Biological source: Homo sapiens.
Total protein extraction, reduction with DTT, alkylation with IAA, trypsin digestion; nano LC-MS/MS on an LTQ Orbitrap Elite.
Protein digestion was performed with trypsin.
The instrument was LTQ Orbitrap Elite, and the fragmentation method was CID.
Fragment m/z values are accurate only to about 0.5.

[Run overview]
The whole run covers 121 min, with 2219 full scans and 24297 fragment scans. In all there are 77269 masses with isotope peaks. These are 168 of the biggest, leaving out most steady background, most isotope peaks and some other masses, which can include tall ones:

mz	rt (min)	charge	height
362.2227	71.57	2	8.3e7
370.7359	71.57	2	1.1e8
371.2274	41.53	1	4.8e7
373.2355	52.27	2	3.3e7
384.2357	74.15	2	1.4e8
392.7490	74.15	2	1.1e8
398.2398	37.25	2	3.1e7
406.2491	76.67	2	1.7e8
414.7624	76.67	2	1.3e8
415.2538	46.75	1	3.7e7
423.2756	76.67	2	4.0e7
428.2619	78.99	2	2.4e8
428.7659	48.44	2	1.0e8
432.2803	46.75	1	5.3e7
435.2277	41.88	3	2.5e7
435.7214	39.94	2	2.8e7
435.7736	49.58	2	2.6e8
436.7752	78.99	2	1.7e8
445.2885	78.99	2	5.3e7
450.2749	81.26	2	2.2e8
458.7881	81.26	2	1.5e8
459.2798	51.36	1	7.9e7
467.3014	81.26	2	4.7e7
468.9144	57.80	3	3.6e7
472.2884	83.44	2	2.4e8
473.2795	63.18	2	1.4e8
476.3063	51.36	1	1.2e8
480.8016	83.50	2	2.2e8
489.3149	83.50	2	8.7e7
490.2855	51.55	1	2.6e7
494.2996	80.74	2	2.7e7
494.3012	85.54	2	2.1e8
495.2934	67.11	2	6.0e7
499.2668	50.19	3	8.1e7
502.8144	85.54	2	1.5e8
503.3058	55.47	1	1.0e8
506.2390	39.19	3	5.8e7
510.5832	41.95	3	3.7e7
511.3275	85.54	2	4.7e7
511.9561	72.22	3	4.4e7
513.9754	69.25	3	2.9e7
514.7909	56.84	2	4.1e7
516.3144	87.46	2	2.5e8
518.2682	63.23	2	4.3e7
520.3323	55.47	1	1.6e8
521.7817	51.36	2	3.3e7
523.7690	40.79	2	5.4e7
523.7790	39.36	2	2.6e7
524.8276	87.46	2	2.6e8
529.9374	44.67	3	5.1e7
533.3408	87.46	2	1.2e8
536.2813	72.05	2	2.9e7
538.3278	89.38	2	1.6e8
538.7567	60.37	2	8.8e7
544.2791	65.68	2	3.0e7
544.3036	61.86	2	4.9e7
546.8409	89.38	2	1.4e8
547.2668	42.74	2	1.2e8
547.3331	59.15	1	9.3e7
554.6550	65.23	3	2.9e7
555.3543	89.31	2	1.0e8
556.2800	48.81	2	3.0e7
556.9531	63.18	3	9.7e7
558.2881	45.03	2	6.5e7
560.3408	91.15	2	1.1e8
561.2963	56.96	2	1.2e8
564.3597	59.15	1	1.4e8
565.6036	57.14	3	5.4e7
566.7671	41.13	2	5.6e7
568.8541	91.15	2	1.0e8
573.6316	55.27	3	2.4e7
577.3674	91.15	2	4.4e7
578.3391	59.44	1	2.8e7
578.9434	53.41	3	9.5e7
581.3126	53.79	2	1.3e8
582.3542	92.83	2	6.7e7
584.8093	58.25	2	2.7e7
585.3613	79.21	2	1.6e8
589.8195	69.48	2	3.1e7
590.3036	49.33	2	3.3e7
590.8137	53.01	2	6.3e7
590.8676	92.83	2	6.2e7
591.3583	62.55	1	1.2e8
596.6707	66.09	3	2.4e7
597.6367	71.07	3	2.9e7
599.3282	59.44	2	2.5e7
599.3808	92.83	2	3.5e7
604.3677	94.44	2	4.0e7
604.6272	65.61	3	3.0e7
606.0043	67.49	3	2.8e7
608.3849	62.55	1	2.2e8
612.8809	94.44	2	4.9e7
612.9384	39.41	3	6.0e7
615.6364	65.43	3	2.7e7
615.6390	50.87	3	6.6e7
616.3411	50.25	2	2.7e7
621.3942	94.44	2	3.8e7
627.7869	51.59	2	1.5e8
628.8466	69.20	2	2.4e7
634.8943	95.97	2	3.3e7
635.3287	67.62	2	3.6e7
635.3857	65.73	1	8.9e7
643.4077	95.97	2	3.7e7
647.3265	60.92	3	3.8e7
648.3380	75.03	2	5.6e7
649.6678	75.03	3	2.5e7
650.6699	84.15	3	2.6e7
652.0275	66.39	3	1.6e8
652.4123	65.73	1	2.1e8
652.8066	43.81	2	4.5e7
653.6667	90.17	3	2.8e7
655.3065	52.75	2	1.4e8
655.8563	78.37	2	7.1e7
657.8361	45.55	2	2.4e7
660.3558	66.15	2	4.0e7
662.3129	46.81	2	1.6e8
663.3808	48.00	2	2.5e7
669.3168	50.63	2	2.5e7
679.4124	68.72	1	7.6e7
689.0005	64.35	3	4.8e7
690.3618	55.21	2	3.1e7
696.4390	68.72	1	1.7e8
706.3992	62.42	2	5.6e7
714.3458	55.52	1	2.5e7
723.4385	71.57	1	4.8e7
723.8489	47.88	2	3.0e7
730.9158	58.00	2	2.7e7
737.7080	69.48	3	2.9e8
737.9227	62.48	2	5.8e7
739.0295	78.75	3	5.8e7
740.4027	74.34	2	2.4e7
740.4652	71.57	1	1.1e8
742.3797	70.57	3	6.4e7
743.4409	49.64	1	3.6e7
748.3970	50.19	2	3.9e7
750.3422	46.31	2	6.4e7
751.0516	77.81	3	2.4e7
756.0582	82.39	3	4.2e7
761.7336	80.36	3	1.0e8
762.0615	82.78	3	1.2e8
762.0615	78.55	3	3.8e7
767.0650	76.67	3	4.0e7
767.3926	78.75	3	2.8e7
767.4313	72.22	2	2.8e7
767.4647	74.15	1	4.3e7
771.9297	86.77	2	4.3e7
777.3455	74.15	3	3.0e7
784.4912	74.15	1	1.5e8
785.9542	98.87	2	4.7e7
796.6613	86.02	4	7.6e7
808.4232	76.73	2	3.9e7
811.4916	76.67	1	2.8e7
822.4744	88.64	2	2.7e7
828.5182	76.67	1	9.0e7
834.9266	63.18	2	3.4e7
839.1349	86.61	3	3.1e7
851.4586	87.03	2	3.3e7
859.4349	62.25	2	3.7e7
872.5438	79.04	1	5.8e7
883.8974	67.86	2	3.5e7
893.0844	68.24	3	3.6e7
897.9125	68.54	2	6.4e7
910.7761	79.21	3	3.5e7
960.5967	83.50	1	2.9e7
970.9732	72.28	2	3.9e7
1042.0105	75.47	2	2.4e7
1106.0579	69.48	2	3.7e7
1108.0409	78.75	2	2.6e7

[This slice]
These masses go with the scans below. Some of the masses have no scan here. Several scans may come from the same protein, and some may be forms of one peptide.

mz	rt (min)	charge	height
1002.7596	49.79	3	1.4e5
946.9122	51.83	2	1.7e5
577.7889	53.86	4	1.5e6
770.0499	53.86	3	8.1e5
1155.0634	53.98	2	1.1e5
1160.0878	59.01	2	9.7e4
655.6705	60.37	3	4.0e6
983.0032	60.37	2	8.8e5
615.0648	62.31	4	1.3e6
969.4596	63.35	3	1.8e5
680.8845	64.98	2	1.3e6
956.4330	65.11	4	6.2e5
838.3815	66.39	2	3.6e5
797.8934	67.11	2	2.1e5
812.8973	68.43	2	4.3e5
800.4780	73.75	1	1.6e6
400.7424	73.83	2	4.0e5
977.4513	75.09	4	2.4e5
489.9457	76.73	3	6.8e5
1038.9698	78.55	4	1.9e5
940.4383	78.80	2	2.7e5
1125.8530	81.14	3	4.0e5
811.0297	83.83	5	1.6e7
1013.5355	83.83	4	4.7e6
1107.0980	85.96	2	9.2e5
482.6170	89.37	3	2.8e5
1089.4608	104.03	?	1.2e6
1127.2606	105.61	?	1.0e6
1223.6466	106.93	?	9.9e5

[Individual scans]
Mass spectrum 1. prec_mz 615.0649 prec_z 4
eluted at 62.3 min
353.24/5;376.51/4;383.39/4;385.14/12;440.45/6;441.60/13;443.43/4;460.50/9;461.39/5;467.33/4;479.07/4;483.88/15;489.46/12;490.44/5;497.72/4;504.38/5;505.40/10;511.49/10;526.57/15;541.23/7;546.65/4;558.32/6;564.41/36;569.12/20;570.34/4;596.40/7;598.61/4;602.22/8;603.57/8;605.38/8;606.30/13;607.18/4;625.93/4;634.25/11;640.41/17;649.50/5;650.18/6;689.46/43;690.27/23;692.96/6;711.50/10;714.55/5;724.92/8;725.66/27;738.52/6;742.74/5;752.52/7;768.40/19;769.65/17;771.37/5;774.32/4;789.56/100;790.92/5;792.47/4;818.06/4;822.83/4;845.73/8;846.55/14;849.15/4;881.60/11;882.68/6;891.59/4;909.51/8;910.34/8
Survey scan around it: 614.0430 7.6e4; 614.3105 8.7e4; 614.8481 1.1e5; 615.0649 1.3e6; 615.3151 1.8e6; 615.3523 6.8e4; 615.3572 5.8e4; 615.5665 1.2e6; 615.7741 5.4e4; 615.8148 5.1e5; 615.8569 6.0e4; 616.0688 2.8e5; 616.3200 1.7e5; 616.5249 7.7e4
Ranked matches: {"KLHEEEIQELQAQIQEQHVQ": 0.99}
Protein: Vimentin (VIM, P08670)
Ion assignments:
- y3, 383.39
- y7^2, 441.60
- b12^3, 483.88
- y8^2, 505.40
- y4, 511.49
- b13^3, 526.57
- b14^3, 564.41
- b9^2, 569.12
- y5, 640.41
- b11^2, 689.46
- b12^2, 724.92
- y6, 768.40
- y14^2, 846.55
- y7, 881.60
- y7 13C, 882.68

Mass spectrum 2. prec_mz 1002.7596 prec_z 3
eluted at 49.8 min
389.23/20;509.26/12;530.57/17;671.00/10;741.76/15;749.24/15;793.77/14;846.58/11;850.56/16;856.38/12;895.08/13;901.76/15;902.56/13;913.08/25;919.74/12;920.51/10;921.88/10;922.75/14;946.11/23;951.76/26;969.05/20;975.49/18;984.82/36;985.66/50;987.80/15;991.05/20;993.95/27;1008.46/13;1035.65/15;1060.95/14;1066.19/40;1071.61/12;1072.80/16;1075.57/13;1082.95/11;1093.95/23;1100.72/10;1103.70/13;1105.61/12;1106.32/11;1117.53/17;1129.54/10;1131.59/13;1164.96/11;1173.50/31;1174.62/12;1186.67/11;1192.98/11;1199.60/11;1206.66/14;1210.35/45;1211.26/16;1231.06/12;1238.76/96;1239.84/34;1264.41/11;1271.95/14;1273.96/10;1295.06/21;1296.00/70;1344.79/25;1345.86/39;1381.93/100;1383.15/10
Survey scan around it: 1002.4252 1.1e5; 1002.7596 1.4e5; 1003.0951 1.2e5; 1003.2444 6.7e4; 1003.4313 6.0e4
Ranked matches: {"GPYVLGPADREDEEEDEEEEEQTDPK at M+1": 0.25, "something else": 0.75}
Protein: 1-phosphatidylinositol 4,5-bisphosphate phosphodiesterase beta-3 (PLCB3, Q01970), if the peptide is right
Ion assignments:
- a4, 389.23
- y7, 846.58
- y8, 975.49
- b10-H2O, 1008.46
- b19-H2O^2, 1071.61
- y20^2, 1210.35
- y21^2, 1238.76
- b22^2, 1273.96
- y22^2, 1295.06
- y23^2, 1344.79
- b24^2, 1381.93

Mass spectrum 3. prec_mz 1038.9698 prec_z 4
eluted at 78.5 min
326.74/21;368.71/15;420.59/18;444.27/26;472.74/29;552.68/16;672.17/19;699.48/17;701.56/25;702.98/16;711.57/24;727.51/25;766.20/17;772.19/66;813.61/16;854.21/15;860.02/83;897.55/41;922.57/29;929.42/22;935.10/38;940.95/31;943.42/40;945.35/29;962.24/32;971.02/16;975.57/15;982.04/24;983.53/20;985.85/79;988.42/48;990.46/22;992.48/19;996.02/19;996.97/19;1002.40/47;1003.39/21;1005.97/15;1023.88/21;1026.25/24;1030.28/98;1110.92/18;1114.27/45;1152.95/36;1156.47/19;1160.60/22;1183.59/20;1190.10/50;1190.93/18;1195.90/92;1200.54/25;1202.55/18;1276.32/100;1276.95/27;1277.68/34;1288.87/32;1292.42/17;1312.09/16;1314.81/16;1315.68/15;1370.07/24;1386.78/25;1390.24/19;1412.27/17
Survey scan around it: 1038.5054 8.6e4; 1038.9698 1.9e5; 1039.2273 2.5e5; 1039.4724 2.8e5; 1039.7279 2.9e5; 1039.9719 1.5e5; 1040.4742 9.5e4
Ranked matches: unassigned

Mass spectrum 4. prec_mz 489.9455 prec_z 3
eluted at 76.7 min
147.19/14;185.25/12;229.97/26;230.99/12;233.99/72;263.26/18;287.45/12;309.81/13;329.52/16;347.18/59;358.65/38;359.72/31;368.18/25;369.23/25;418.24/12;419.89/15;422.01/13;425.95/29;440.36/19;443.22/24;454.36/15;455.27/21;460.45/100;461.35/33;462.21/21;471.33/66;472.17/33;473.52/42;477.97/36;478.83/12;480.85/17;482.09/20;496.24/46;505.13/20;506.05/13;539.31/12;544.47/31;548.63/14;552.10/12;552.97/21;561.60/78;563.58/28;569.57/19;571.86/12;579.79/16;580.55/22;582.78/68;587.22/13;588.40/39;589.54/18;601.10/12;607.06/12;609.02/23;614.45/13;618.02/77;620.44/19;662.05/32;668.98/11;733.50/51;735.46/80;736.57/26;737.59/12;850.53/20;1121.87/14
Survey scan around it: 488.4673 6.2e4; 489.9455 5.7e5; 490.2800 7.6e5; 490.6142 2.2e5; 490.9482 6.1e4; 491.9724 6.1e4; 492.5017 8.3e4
Ranked matches: {"KTIQFDFQILSK": 0.99}
Protein: Integrin alpha-5 (ITGA5, P08648)
Ion assignments:
- y1, 147.19
- b2, 229.97
- y2, 233.99
- b5^2, 309.81
- y3, 347.18
- y6^2, 368.18
- y7^2, 425.95
- y4-NH3 or a4, 443.22
- b4-NH3, 454.36
- y4, 460.45
- y4 13C, 461.35
- b4, 471.33
- b8^2, 505.13
- b9^2, 561.60
- y9^2, 563.58
- y5, 588.40
- y5 13C, 589.54
- b10-H2O^2, 609.02
- b10^2, 618.02
- b6, 733.50
- y6, 735.46
- y6 13C, 736.57
- y7, 850.53

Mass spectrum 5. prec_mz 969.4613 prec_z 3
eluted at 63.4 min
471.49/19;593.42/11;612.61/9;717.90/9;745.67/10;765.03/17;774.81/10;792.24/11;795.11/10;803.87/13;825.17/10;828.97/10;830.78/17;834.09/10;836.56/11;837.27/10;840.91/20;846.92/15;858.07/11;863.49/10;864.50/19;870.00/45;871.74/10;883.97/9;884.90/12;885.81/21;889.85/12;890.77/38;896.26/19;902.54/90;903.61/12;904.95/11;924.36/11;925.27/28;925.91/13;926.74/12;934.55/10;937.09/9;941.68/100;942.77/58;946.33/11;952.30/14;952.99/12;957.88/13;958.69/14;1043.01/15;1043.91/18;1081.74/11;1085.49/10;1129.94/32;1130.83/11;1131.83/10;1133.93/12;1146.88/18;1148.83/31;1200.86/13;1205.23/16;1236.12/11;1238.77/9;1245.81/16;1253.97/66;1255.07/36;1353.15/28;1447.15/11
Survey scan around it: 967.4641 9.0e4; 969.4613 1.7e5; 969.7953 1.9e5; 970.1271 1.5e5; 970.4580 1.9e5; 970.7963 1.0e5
Ranked matches: {"MAPTPIPTRS[+79.9663]PSDSSTASTPVAEQIER": 0.45, "MAPTPIPTRSPS[+79.9663]DSSTASTPVAEQIER": 0.15, "MAPTPIPTRSPSDS[+79.9663]STASTPVAEQIER": 0.15, "MAPTPIPTRSPSDSS[+79.9663]TASTPVAEQIER": 0.10, "something else": 0.15}
Protein: Drebrin (DBN1, Q16643)
Ion assignments (best match):
- y6, 745.67
- y23^3, 836.56
- b17^2, 889.85
- y25^3, 902.54
- b18-H2O^2, 924.36
- precursor-H3PO4^3, 937.09
- y8, 941.68
- y8 13C, 942.77
- y9, 1043.01
- b21^2, 1081.74
- y10, 1129.94
- y10 13C, 1130.83
- y21^2, 1148.83
- y11, 1200.86
- b24^2, 1245.81
- y23^2, 1253.97

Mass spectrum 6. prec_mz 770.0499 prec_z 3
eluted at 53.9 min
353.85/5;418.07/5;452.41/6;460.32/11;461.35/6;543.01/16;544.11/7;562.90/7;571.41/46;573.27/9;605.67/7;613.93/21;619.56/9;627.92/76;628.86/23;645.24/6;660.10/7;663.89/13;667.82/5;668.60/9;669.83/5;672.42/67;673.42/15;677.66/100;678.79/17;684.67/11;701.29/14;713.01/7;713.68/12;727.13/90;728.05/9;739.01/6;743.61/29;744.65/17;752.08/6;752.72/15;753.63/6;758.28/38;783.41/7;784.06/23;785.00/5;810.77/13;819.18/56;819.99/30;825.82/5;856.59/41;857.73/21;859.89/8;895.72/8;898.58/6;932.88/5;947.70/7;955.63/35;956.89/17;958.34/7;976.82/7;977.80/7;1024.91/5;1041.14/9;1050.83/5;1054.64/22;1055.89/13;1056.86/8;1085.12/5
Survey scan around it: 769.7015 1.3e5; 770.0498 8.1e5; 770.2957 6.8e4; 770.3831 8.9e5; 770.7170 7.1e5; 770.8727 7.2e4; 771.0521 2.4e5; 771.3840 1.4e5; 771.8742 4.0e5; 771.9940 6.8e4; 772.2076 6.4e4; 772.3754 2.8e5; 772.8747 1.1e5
Ranked matches: {"SGYHQSASEHGLVVIAPDTSPR": 0.99}
Protein: S-formylglutathione hydrolase (ESD, P10768)
Ion assignments:
- y4, 460.32
- b10^2, 543.01
- b11^2, 571.41
- b5, 573.27
- b12^2, 627.92
- b13-H2O^2, 668.60
- y6, 672.42
- y6 13C, 673.42
- b13^2, 677.66
- b14^2, 727.13
- y7, 743.61
- y7 13C, 744.65
- b15^2, 783.41
- b16^2, 819.18
- y8, 856.59
- y8 13C, 857.73
- y9, 955.63
- y10, 1054.64

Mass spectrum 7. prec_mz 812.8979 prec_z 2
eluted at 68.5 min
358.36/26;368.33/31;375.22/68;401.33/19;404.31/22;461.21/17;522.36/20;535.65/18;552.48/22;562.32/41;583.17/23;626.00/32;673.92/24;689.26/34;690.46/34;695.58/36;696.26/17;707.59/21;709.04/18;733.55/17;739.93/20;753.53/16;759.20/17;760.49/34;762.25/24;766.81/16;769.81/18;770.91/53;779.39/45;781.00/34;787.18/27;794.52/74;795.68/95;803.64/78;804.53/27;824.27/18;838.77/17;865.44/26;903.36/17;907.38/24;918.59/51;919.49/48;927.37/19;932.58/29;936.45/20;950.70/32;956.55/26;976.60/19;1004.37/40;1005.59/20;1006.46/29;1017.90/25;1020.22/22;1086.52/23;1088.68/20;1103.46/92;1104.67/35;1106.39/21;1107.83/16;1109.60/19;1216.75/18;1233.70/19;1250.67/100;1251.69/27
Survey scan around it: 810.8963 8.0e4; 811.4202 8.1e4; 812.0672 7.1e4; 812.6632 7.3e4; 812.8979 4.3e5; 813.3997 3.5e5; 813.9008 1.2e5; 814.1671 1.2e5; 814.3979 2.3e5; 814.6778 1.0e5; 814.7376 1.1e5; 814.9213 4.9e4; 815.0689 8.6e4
Ranked matches: {"NFIFGQTGAGNNWAK": 0.99}
Protein: Tubulin beta-6 chain (TUBB6, Q9BUF5)
Ion assignments:
- b3-NH3, 358.36
- b3, 375.22
- y3, 404.31
- b4, 522.36
- y11^2, 552.48
- b5-NH3, 562.32
- y12^2, 626.00
- y6, 689.26
- b6, 707.59
- y7, 760.49
- precursor-H2O^2, 803.64
- b8, 865.44
- y9, 918.59
- b9, 936.45
- y11-NH3, 1086.52
- y11, 1103.46
- y12-NH3, 1233.70
- y12, 1250.67
- y12 13C, 1251.69

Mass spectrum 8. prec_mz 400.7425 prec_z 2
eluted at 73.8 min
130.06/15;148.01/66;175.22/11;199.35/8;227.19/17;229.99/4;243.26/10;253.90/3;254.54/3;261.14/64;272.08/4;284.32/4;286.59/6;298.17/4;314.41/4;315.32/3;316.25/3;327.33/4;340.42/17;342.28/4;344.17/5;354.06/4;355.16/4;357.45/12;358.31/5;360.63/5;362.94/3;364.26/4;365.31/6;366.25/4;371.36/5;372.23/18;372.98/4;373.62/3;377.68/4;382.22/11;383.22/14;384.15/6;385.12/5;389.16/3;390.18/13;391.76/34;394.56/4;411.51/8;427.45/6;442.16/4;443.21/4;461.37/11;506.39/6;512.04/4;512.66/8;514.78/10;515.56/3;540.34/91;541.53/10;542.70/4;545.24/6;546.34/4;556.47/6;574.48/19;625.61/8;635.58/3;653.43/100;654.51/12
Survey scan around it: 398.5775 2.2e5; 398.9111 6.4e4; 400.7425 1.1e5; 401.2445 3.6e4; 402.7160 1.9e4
Ranked matches: {"ILLAELE": 0.98}
Protein: Vimentin (VIM, P08670) (or a close relative)
Ion assignments:
- y1-H2O, 130.06
- y1, 148.01
- b2, 227.19
- y2, 261.14
- y3-H2O, 372.23
- y3, 390.18
- precursor-H2O^2, 391.76
- y4-H2O, 443.21
- y4, 461.37
- b5, 540.34
- b5 13C, 541.53
- b6, 653.43
- b6 13C, 654.51

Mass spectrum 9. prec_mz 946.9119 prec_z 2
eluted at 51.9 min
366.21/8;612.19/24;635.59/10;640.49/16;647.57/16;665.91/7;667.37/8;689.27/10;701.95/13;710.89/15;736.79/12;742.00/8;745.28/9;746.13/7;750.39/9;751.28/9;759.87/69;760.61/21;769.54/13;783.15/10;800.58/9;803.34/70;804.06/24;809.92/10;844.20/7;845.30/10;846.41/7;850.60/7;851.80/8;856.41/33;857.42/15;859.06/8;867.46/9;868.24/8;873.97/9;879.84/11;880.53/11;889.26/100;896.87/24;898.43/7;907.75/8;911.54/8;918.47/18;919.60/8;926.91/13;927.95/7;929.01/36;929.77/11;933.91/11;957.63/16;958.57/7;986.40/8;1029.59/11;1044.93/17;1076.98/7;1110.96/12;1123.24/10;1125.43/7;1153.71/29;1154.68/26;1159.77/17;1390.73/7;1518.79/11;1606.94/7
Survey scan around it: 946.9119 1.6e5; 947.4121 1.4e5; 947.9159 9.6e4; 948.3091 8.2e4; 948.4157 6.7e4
Ranked matches: unassigned

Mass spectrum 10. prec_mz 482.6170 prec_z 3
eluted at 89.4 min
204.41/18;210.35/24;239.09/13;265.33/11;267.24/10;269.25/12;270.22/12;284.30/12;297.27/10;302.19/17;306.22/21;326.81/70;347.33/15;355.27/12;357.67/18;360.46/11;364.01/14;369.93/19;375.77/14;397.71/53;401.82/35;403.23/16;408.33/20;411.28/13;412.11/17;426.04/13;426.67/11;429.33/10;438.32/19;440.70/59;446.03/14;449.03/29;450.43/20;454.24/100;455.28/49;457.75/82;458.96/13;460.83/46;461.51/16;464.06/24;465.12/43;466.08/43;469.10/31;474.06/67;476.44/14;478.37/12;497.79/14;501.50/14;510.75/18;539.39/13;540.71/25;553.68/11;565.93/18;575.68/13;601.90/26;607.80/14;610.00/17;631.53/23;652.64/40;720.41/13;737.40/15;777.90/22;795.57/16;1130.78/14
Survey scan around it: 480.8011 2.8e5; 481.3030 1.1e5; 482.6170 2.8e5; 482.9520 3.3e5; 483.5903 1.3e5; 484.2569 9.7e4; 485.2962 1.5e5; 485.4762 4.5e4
Ranked matches: {"LGALALIYNEALKG": 0.85, "something else": 0.15}
Protein: Protein S100-A6 (S100A6, P06703)
Ion assignments:
- b7^2, 326.81
- b4, 355.27
- y7^2, 397.71
- b8^2 or b5-H2O, 408.33
- y8^2, 454.24
- b9^2, 465.12
- y9^2, 510.75
- b6, 539.39
- y6, 631.53
- b7, 652.64

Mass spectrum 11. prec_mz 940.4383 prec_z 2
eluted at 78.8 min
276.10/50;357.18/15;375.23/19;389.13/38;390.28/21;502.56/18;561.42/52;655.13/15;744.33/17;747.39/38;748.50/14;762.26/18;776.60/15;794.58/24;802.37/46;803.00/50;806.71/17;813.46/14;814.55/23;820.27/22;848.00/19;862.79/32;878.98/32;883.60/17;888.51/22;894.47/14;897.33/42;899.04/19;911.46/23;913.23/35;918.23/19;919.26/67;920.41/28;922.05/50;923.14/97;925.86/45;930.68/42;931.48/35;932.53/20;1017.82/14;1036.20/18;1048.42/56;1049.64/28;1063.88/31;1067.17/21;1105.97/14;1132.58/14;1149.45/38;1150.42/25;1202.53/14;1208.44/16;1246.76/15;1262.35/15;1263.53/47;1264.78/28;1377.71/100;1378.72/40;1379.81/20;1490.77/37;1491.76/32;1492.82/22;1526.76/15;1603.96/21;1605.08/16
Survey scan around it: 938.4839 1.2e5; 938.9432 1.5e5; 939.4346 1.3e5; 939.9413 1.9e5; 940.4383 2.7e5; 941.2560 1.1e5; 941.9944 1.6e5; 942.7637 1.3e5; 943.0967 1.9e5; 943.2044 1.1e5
Ranked matches: {"FQIINNTEGDWWEAR at M+1": 0.50, "FQIIN[+0.9840]NTEGDWWEAR": 0.30, "FQIINN[+0.9840]TEGDWWEAR": 0.05}
Protein: Tyrosine-protein kinase Yes (YES1, P07947)
Ion assignments (best match):
- b2, 276.10
- y3-H2O, 357.18
- y3, 375.23
- b3, 389.13
- y4, 561.42
- y5, 747.39
- y5 13C, 748.50
- y13^2, 802.37
- b7-H2O, 813.46
- b7-NH3, 814.55
- y7, 919.26
- y7 13C, 920.41
- precursor-H2O^2, 930.68
- y8, 1048.42
- b10, 1132.58
- y9, 1149.45
- y9 13C, 1150.42
- y10, 1263.53
- y11, 1377.71
- y11 13C, 1378.72
- y12, 1490.77
- y12 13C, 1491.76
- y13, 1603.96
- y13 13C, 1605.08

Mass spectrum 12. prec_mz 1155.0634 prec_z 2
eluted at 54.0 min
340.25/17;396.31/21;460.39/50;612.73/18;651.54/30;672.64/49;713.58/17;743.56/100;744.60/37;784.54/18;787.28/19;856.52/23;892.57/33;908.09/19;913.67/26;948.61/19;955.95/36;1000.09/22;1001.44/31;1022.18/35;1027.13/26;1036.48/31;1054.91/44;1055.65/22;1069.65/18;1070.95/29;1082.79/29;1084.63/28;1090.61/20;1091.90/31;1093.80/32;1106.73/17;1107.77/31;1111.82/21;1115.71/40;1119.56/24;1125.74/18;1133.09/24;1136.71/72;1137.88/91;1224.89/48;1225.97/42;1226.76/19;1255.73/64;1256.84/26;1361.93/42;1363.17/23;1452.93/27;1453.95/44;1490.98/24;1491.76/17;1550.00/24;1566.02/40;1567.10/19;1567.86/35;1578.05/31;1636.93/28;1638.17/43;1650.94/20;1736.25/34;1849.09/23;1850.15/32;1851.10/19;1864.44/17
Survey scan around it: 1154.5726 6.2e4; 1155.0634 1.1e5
Compared with scan 6, the neutral mass is about 0.98 Da heavier. Recurring here: scan 6's y4, y6, y7, y8, y9 and y10.
Ranked matches: {"SGYHQ[+0.9840]SASEHGLVVIAPDTSPR": 0.95}
Protein: S-formylglutathione hydrolase (ESD, P10768)
Ion assignments:
- y4, 460.39
- y6, 672.64
- y7, 743.56
- y7 13C, 744.60
- y8, 856.52
- b9, 948.61
- y9, 955.95
- y10, 1054.91
- y21^2, 1111.82
- b11-NH3, 1125.74
- y12, 1224.89
- y12 13C, 1225.97
- b12, 1255.73
- b12 13C, 1256.84
- y13, 1361.93
- b14, 1453.95
- y14, 1490.98
- b15-NH3, 1550.00
- y15, 1578.05
- b16, 1638.17
- y17, 1736.25
- b18, 1850.15
- b18 13C, 1851.10

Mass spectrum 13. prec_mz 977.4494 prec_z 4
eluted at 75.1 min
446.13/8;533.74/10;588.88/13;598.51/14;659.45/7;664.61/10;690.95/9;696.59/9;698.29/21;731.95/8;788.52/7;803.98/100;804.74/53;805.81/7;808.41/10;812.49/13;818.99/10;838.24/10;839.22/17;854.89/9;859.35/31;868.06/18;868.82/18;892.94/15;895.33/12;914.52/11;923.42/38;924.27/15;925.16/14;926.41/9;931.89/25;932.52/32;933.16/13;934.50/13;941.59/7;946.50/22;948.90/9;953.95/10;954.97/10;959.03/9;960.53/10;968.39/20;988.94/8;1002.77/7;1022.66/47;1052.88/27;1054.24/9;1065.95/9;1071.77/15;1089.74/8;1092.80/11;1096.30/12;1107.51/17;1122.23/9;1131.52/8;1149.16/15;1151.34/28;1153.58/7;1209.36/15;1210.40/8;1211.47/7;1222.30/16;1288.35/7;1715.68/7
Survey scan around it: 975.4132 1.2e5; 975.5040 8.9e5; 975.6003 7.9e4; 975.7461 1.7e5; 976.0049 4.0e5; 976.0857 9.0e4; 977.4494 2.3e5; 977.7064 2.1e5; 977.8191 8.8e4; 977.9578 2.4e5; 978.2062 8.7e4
Ranked matches: {"YDEEGGGEEDQDYDLSQLQ[+0.9840]QPDTVEPDAIKPVGIR": 0.40, "YDEEGGGEEDQDYDLSQLQQ[+0.9840]PDTVEPDAIKPVGIR": 0.20, "YDEEGGGEEDQDYDLSQ[+0.9840]LQQPDTVEPDAIKPVGIR": 0.15, "something else": 0.25}
Protein: Cadherin-2 (CDH2, P19022), if the peptide is right
Ion assignments (best match):
- y15^2, 803.98
- y16^2, 868.06
- y17-H2O^2, 923.42
- y17^2, 932.52
- y9, 968.39
- y18^2, 988.94
- b18^2, 1022.66
- y19^2, 1052.88
- b20^2, 1151.34
- y21^2, 1153.58
- b11, 1209.36
- b11 13C, 1210.40
- b15, 1715.68

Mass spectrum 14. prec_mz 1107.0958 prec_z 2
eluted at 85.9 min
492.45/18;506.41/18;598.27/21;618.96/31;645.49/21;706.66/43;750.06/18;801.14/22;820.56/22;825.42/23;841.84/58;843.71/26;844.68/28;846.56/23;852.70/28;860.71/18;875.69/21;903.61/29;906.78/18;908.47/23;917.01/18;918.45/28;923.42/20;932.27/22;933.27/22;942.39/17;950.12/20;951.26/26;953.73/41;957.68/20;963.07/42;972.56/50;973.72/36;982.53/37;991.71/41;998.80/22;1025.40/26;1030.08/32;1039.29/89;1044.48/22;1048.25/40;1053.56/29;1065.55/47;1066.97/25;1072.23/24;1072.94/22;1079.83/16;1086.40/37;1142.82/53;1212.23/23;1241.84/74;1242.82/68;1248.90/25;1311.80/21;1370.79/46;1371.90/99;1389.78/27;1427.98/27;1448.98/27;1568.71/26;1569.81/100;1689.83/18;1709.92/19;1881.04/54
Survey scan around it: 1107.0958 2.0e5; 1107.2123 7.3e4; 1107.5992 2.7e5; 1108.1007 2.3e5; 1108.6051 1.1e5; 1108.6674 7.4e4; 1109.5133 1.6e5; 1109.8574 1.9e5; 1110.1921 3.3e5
Ranked matches: {"VYVYLQHPAGIEPTPTLTLT": 0.70, "something else": 0.30}
Protein: Integrin alpha-5 (ITGA5, P08648), if the peptide is right
Ion assignments:
- y6, 645.49
- y8, 843.71
- a7, 875.69
- b7, 903.61
- y9, 972.56
- y9 13C, 973.72
- b8-H2O, 982.53
- b9-H2O, 1053.56
- y11, 1142.82
- b11, 1241.84
- b11 13C, 1242.82
- b12, 1370.79
- b14, 1568.71

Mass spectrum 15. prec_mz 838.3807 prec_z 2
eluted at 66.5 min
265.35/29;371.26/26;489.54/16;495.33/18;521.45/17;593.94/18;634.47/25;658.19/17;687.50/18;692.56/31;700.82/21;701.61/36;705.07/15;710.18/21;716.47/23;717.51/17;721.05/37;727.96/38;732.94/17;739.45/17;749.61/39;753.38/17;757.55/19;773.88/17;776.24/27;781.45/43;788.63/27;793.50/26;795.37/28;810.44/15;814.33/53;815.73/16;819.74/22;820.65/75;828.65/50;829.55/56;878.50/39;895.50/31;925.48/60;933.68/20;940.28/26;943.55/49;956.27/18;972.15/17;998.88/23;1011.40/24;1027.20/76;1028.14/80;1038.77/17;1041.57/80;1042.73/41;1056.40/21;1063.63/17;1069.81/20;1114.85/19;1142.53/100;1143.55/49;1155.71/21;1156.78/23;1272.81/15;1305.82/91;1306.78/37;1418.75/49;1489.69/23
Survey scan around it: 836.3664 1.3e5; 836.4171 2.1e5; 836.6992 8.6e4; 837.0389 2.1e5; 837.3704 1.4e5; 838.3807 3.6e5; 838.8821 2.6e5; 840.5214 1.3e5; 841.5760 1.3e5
Ranked matches: {"WALYTYEDGSDDLK": 0.99}
Protein: Drebrin (DBN1, Q16643)
Ion assignments:
- b3, 371.26
- y9^2, 521.45
- y6, 634.47
- y12^2, 710.18
- y7, 749.61
- precursor-H2O^2, 829.55
- y8, 878.50
- y9, 1041.57
- y9 13C, 1042.73
- y10, 1142.53
- y10 13C, 1143.55
- y11, 1305.82
- y11 13C, 1306.78
- y12, 1418.75
- y13, 1489.69

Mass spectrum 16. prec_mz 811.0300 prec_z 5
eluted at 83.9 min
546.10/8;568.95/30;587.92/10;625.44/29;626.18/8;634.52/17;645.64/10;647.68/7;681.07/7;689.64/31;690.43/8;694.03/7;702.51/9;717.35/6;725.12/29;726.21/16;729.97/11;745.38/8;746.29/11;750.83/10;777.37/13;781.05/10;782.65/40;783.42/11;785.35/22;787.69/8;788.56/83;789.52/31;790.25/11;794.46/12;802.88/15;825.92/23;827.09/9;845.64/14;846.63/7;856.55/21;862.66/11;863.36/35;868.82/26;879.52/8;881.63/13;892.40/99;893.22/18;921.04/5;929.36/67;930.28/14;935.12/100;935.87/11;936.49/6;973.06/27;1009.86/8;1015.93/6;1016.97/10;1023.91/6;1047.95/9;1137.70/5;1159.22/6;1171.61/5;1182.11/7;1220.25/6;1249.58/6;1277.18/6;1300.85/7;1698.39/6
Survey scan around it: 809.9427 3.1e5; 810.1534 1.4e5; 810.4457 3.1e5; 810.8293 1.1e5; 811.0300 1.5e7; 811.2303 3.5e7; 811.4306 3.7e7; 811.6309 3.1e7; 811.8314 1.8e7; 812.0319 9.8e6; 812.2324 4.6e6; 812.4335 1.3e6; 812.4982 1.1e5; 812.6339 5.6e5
Against scan 1, this peptide measures about 1593.88 Da heavier. Shared peaks include scan 1's b9^2, b11^2 and b12^2.
Ranked matches: {"KLHEEEIQELQAQIQEQHVQIDVDVSKPDLTAALR": 0.90}
Protein: Vimentin (VIM, P08670)
Ion assignments:
- b9^2, 568.95
- b10^2, 625.44
- b11^2, 689.64
- y19^3, 702.51
- b12^2, 725.12
- y21^3 or b13^2, 788.56
- y22^3, 825.92
- b14^2, 845.64
- y8, 856.55
- y23^3, 868.82
- b7, 879.52
- y24^3, 892.40
- y25^3, 935.12
- b20^2, 1220.25
- b10, 1249.58

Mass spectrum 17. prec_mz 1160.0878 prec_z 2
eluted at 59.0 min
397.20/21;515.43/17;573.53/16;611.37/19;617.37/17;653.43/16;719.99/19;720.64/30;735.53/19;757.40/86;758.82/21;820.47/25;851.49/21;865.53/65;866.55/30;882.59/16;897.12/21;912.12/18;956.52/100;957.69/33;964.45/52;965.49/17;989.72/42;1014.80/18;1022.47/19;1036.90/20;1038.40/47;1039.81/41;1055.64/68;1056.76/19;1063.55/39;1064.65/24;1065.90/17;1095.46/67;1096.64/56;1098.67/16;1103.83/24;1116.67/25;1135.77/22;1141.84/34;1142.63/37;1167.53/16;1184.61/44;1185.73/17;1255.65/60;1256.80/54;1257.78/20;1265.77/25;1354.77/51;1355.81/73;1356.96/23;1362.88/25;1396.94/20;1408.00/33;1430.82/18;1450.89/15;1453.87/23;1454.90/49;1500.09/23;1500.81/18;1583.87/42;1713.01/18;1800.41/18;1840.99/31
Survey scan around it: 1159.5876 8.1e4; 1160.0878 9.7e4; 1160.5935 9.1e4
Ranked matches: {"IEVHQEEVVAEVHVSTVEER at M+1": 0.90}
Protein: A-kinase anchor protein 12 (AKAP12, Q02952)
Ion assignments:
- b7, 865.53
- b7 13C, 866.55
- y8, 956.52
- y8 13C, 957.69
- b8, 964.45
- b8 13C, 965.49
- y9, 1055.64
- y9 13C, 1056.76
- b9, 1063.55
- b9 13C, 1064.65
- b10-H2O, 1116.67
- y10-NH3, 1167.53
- y10, 1184.61
- y10 13C, 1185.73
- y11, 1255.65
- y11 13C, 1256.80
- y12, 1354.77
- b12, 1362.88
- y13, 1453.87

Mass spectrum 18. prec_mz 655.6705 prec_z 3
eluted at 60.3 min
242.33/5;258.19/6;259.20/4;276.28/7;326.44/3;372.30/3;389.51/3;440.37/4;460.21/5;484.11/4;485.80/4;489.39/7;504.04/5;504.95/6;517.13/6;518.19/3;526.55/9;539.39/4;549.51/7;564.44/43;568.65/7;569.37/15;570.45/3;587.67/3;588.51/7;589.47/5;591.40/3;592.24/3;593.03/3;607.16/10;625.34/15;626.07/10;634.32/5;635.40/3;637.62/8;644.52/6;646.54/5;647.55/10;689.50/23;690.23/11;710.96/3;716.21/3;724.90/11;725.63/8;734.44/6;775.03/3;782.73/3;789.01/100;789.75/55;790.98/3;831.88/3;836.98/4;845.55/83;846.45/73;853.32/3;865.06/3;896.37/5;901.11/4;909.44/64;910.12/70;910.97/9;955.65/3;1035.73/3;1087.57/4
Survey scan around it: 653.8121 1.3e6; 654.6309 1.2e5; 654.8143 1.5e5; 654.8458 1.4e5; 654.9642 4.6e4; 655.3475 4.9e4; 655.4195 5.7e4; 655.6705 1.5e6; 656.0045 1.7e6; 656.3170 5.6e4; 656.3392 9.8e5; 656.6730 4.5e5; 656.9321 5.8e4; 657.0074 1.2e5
Against scan 1, the neutral mass is about 492.24 Da lighter. Shared peaks include that scan's b11^2, b12^2, b13^3 and b14^3. Moved by the same mass: scan 1's y6 to 276.28 (y2 here), y7 to 389.51 (y3 here).
Ranked matches: {"KLHEEEIQELQAQIQE": 0.99}
Protein: Vimentin (VIM, P08670)
Ion assignments:
- b2, 242.33
- y2, 276.28
- y3, 389.51
- b13^3, 526.55
- b14^3, 564.44
- y5, 588.51
- b10^2, 625.34
- b5, 637.62
- b11^2, 689.50
- b12^2, 724.90
- b13^2, 789.01
- b14^2, 845.55
- b15^2, 909.44

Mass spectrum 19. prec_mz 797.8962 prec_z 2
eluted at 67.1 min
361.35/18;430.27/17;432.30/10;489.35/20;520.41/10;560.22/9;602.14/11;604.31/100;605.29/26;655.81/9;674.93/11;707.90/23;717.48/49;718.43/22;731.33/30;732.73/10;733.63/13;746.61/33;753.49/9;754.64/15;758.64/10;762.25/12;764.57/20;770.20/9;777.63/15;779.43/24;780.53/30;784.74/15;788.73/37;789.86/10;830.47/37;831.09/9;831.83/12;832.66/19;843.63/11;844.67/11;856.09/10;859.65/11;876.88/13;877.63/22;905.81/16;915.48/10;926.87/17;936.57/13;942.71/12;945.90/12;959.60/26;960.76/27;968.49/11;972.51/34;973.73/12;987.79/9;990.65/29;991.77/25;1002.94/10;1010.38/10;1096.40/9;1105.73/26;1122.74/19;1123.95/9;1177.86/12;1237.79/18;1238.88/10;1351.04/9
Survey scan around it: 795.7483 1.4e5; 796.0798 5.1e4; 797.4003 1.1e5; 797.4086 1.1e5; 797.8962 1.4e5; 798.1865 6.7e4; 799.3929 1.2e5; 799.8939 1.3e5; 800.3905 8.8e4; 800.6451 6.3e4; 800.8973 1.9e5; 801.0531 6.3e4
Ranked matches: {"KKTGYGELNGN[+0.9840]AGER": 0.85, "KKTGYGELN[+0.9840]GNAGER": 0.05}
Protein: FMR1-interacting protein NUFIP2 (NUFIP2, Q7Z417)
Ion assignments (best match):
- y3, 361.35
- y4, 432.30
- y6, 604.31
- y6 13C, 605.29
- b7-H2O, 746.61
- b7, 764.57
- precursor-H2O^2, 788.73
- b8-H2O, 859.65
- b8, 877.63
- y9, 960.76
- y12, 1237.79
- y12 13C, 1238.88

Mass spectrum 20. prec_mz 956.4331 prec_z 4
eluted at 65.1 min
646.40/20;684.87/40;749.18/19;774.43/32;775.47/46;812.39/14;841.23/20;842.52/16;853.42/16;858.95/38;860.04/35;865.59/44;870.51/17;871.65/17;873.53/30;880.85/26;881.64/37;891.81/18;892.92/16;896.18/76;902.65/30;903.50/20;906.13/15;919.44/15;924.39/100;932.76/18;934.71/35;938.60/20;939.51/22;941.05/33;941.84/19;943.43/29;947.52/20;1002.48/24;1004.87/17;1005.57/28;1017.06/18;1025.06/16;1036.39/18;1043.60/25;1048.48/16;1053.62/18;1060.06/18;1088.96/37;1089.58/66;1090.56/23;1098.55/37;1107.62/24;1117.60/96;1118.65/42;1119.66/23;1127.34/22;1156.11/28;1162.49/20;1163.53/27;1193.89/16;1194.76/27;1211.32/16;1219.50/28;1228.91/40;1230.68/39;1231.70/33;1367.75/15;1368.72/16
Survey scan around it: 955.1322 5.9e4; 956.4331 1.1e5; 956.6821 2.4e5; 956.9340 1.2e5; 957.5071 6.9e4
Ranked matches: {"ELNSNHDGADETSEKEQQEAIEHIDEVQNEIDR at M+1": 0.50, "ELNSNHDGADETSEKEQ[+0.9840]QEAIEHIDEVQNEIDR": 0.20, "ELNSNHDGADETSEKEQQ[+0.9840]EAIEHIDEVQNEIDR": 0.05, "something else": 0.25}
Protein: a variant or close relative of Protein SET (SET, Q01105), if the peptide is right
Ion assignments (best match):
- y5, 646.40
- y6, 774.43
- y19^3, 775.47
- y7, 873.53
- b24^3, 902.65
- b9, 938.60
- b25^3, 941.05
- y8, 1002.48
- b10-NH3, 1036.39
- b10, 1053.62
- y9, 1117.60
- y9 13C, 1118.65
- y19^2, 1162.49
- b21^2, 1163.53
- y10, 1230.68
- y10 13C, 1231.70
- y11, 1367.75
- y11 13C, 1368.72

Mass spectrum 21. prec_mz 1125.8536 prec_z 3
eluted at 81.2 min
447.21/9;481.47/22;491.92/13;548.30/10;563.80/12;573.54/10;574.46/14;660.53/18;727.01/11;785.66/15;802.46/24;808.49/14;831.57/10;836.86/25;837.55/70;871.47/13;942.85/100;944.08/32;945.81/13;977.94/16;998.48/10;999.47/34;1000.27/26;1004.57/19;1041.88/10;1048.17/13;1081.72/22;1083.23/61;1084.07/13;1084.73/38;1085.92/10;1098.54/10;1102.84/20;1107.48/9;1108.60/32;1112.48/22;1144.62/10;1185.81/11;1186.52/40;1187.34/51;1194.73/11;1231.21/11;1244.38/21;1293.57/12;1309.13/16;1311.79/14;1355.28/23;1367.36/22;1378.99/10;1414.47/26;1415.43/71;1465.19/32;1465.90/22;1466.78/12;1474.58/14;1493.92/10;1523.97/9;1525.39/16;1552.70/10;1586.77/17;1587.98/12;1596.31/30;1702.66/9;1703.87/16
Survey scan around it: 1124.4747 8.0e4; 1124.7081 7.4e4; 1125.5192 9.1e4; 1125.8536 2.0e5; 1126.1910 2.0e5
Ranked matches: {"AIFDTPDEDPNYNPLPEERPGGFAWGEGQ[+0.9840]R": 0.70, "something else": 0.30}
Protein: Derlin-2 (DERL2, Q9GZP9), if the peptide is right
Ion assignments:
- b4, 447.21
- b5, 548.30
- y15^2, 837.55
- b8-H2O, 871.47
- y17^2, 942.85
- y18^2, 999.47
- b9, 1004.57
- b19-H2O^2, 1098.54
- b19^2, 1107.48
- y21^2, 1186.52
- y22^2, 1244.38
- b25^2, 1415.43
- y26^2, 1465.19
- b13-H2O, 1474.58
- y28^2, 1596.31
- b15, 1702.66

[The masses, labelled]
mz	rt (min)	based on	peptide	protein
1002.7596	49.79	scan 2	GPYVLGPADREDEEEDEEEEEQTDPK at M+1 (only a guess)	PLCB3, if the peptide is right
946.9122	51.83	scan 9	unlabelled	-
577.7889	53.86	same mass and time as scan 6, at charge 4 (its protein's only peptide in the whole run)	SGYHQSASEHGLVVIAPDTSPR	ESD (rests on one peptide)
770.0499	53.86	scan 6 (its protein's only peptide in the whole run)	SGYHQSASEHGLVVIAPDTSPR	ESD (rests on one peptide)
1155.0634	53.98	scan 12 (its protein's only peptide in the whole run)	SGYHQ[+0.9840]SASEHGLVVIAPDTSPR	ESD (rests on one peptide)
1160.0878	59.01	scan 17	IEVHQEEVVAEVHVSTVEER at M+1	AKAP12
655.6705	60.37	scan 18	KLHEEEIQELQAQIQE	VIM
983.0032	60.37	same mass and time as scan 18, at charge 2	KLHEEEIQELQAQIQE	VIM
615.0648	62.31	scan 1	KLHEEEIQELQAQIQEQHVQ	VIM
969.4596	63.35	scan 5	MAPTPIPTRS[+79.9663]PSDSSTASTPVAEQIER (site uncertain)	DBN1
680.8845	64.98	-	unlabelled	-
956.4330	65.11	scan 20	ELNSNHDGADETSEKEQQEAIEHIDEVQNEIDR at M+1 (uncertain)	a variant or close relative of SET, if the peptide is right
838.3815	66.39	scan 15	WALYTYEDGSDDLK	DBN1
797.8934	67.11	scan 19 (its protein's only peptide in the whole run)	KKTGYGELNGN[+0.9840]AGER (site uncertain)	NUFIP2 (rests on one peptide)
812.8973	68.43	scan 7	NFIFGQTGAGNNWAK	TUBB6
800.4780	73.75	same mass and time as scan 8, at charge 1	ILLAELE	VIM (or a close relative)
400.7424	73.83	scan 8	ILLAELE	VIM (or a close relative)
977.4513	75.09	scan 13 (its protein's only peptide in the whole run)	YDEEGGGEEDQDYDLSQLQ[+0.9840]QPDTVEPDAIKPVGIR (only a guess)	CDH2, if the peptide is right (rests on one peptide)
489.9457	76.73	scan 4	KTIQFDFQILSK	ITGA5
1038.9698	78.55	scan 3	unlabelled	-
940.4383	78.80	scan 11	FQIINNTEGDWWEAR at M+1 (modification uncertain)	YES1
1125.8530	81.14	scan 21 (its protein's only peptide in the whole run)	AIFDTPDEDPNYNPLPEERPGGFAWGEGQ[+0.9840]R (uncertain)	DERL2, if the peptide is right (rests on one peptide)
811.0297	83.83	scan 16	KLHEEEIQELQAQIQEQHVQIDVDVSKPDLTAALR	VIM
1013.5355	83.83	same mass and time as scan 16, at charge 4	KLHEEEIQELQAQIQEQHVQIDVDVSKPDLTAALR	VIM
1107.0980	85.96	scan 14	VYVYLQHPAGIEPTPTLTLT (uncertain)	ITGA5, if the peptide is right
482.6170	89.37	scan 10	LGALALIYNEALKG	S100A6
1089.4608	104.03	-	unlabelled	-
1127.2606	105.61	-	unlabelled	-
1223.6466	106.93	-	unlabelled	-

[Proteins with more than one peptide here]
- Scans 1, 8, 16 and 18: 4 peptides of Vimentin (VIM, P08670). These scans cover residues 130-136 and 236-270 of its 466 residues. 1 of the peptides could also come from a close relative.
- Scans 5 and 15: 2 peptides of Drebrin (DBN1, Q16643). These scans cover residues 29-42 and 328-354 of its 649 residues.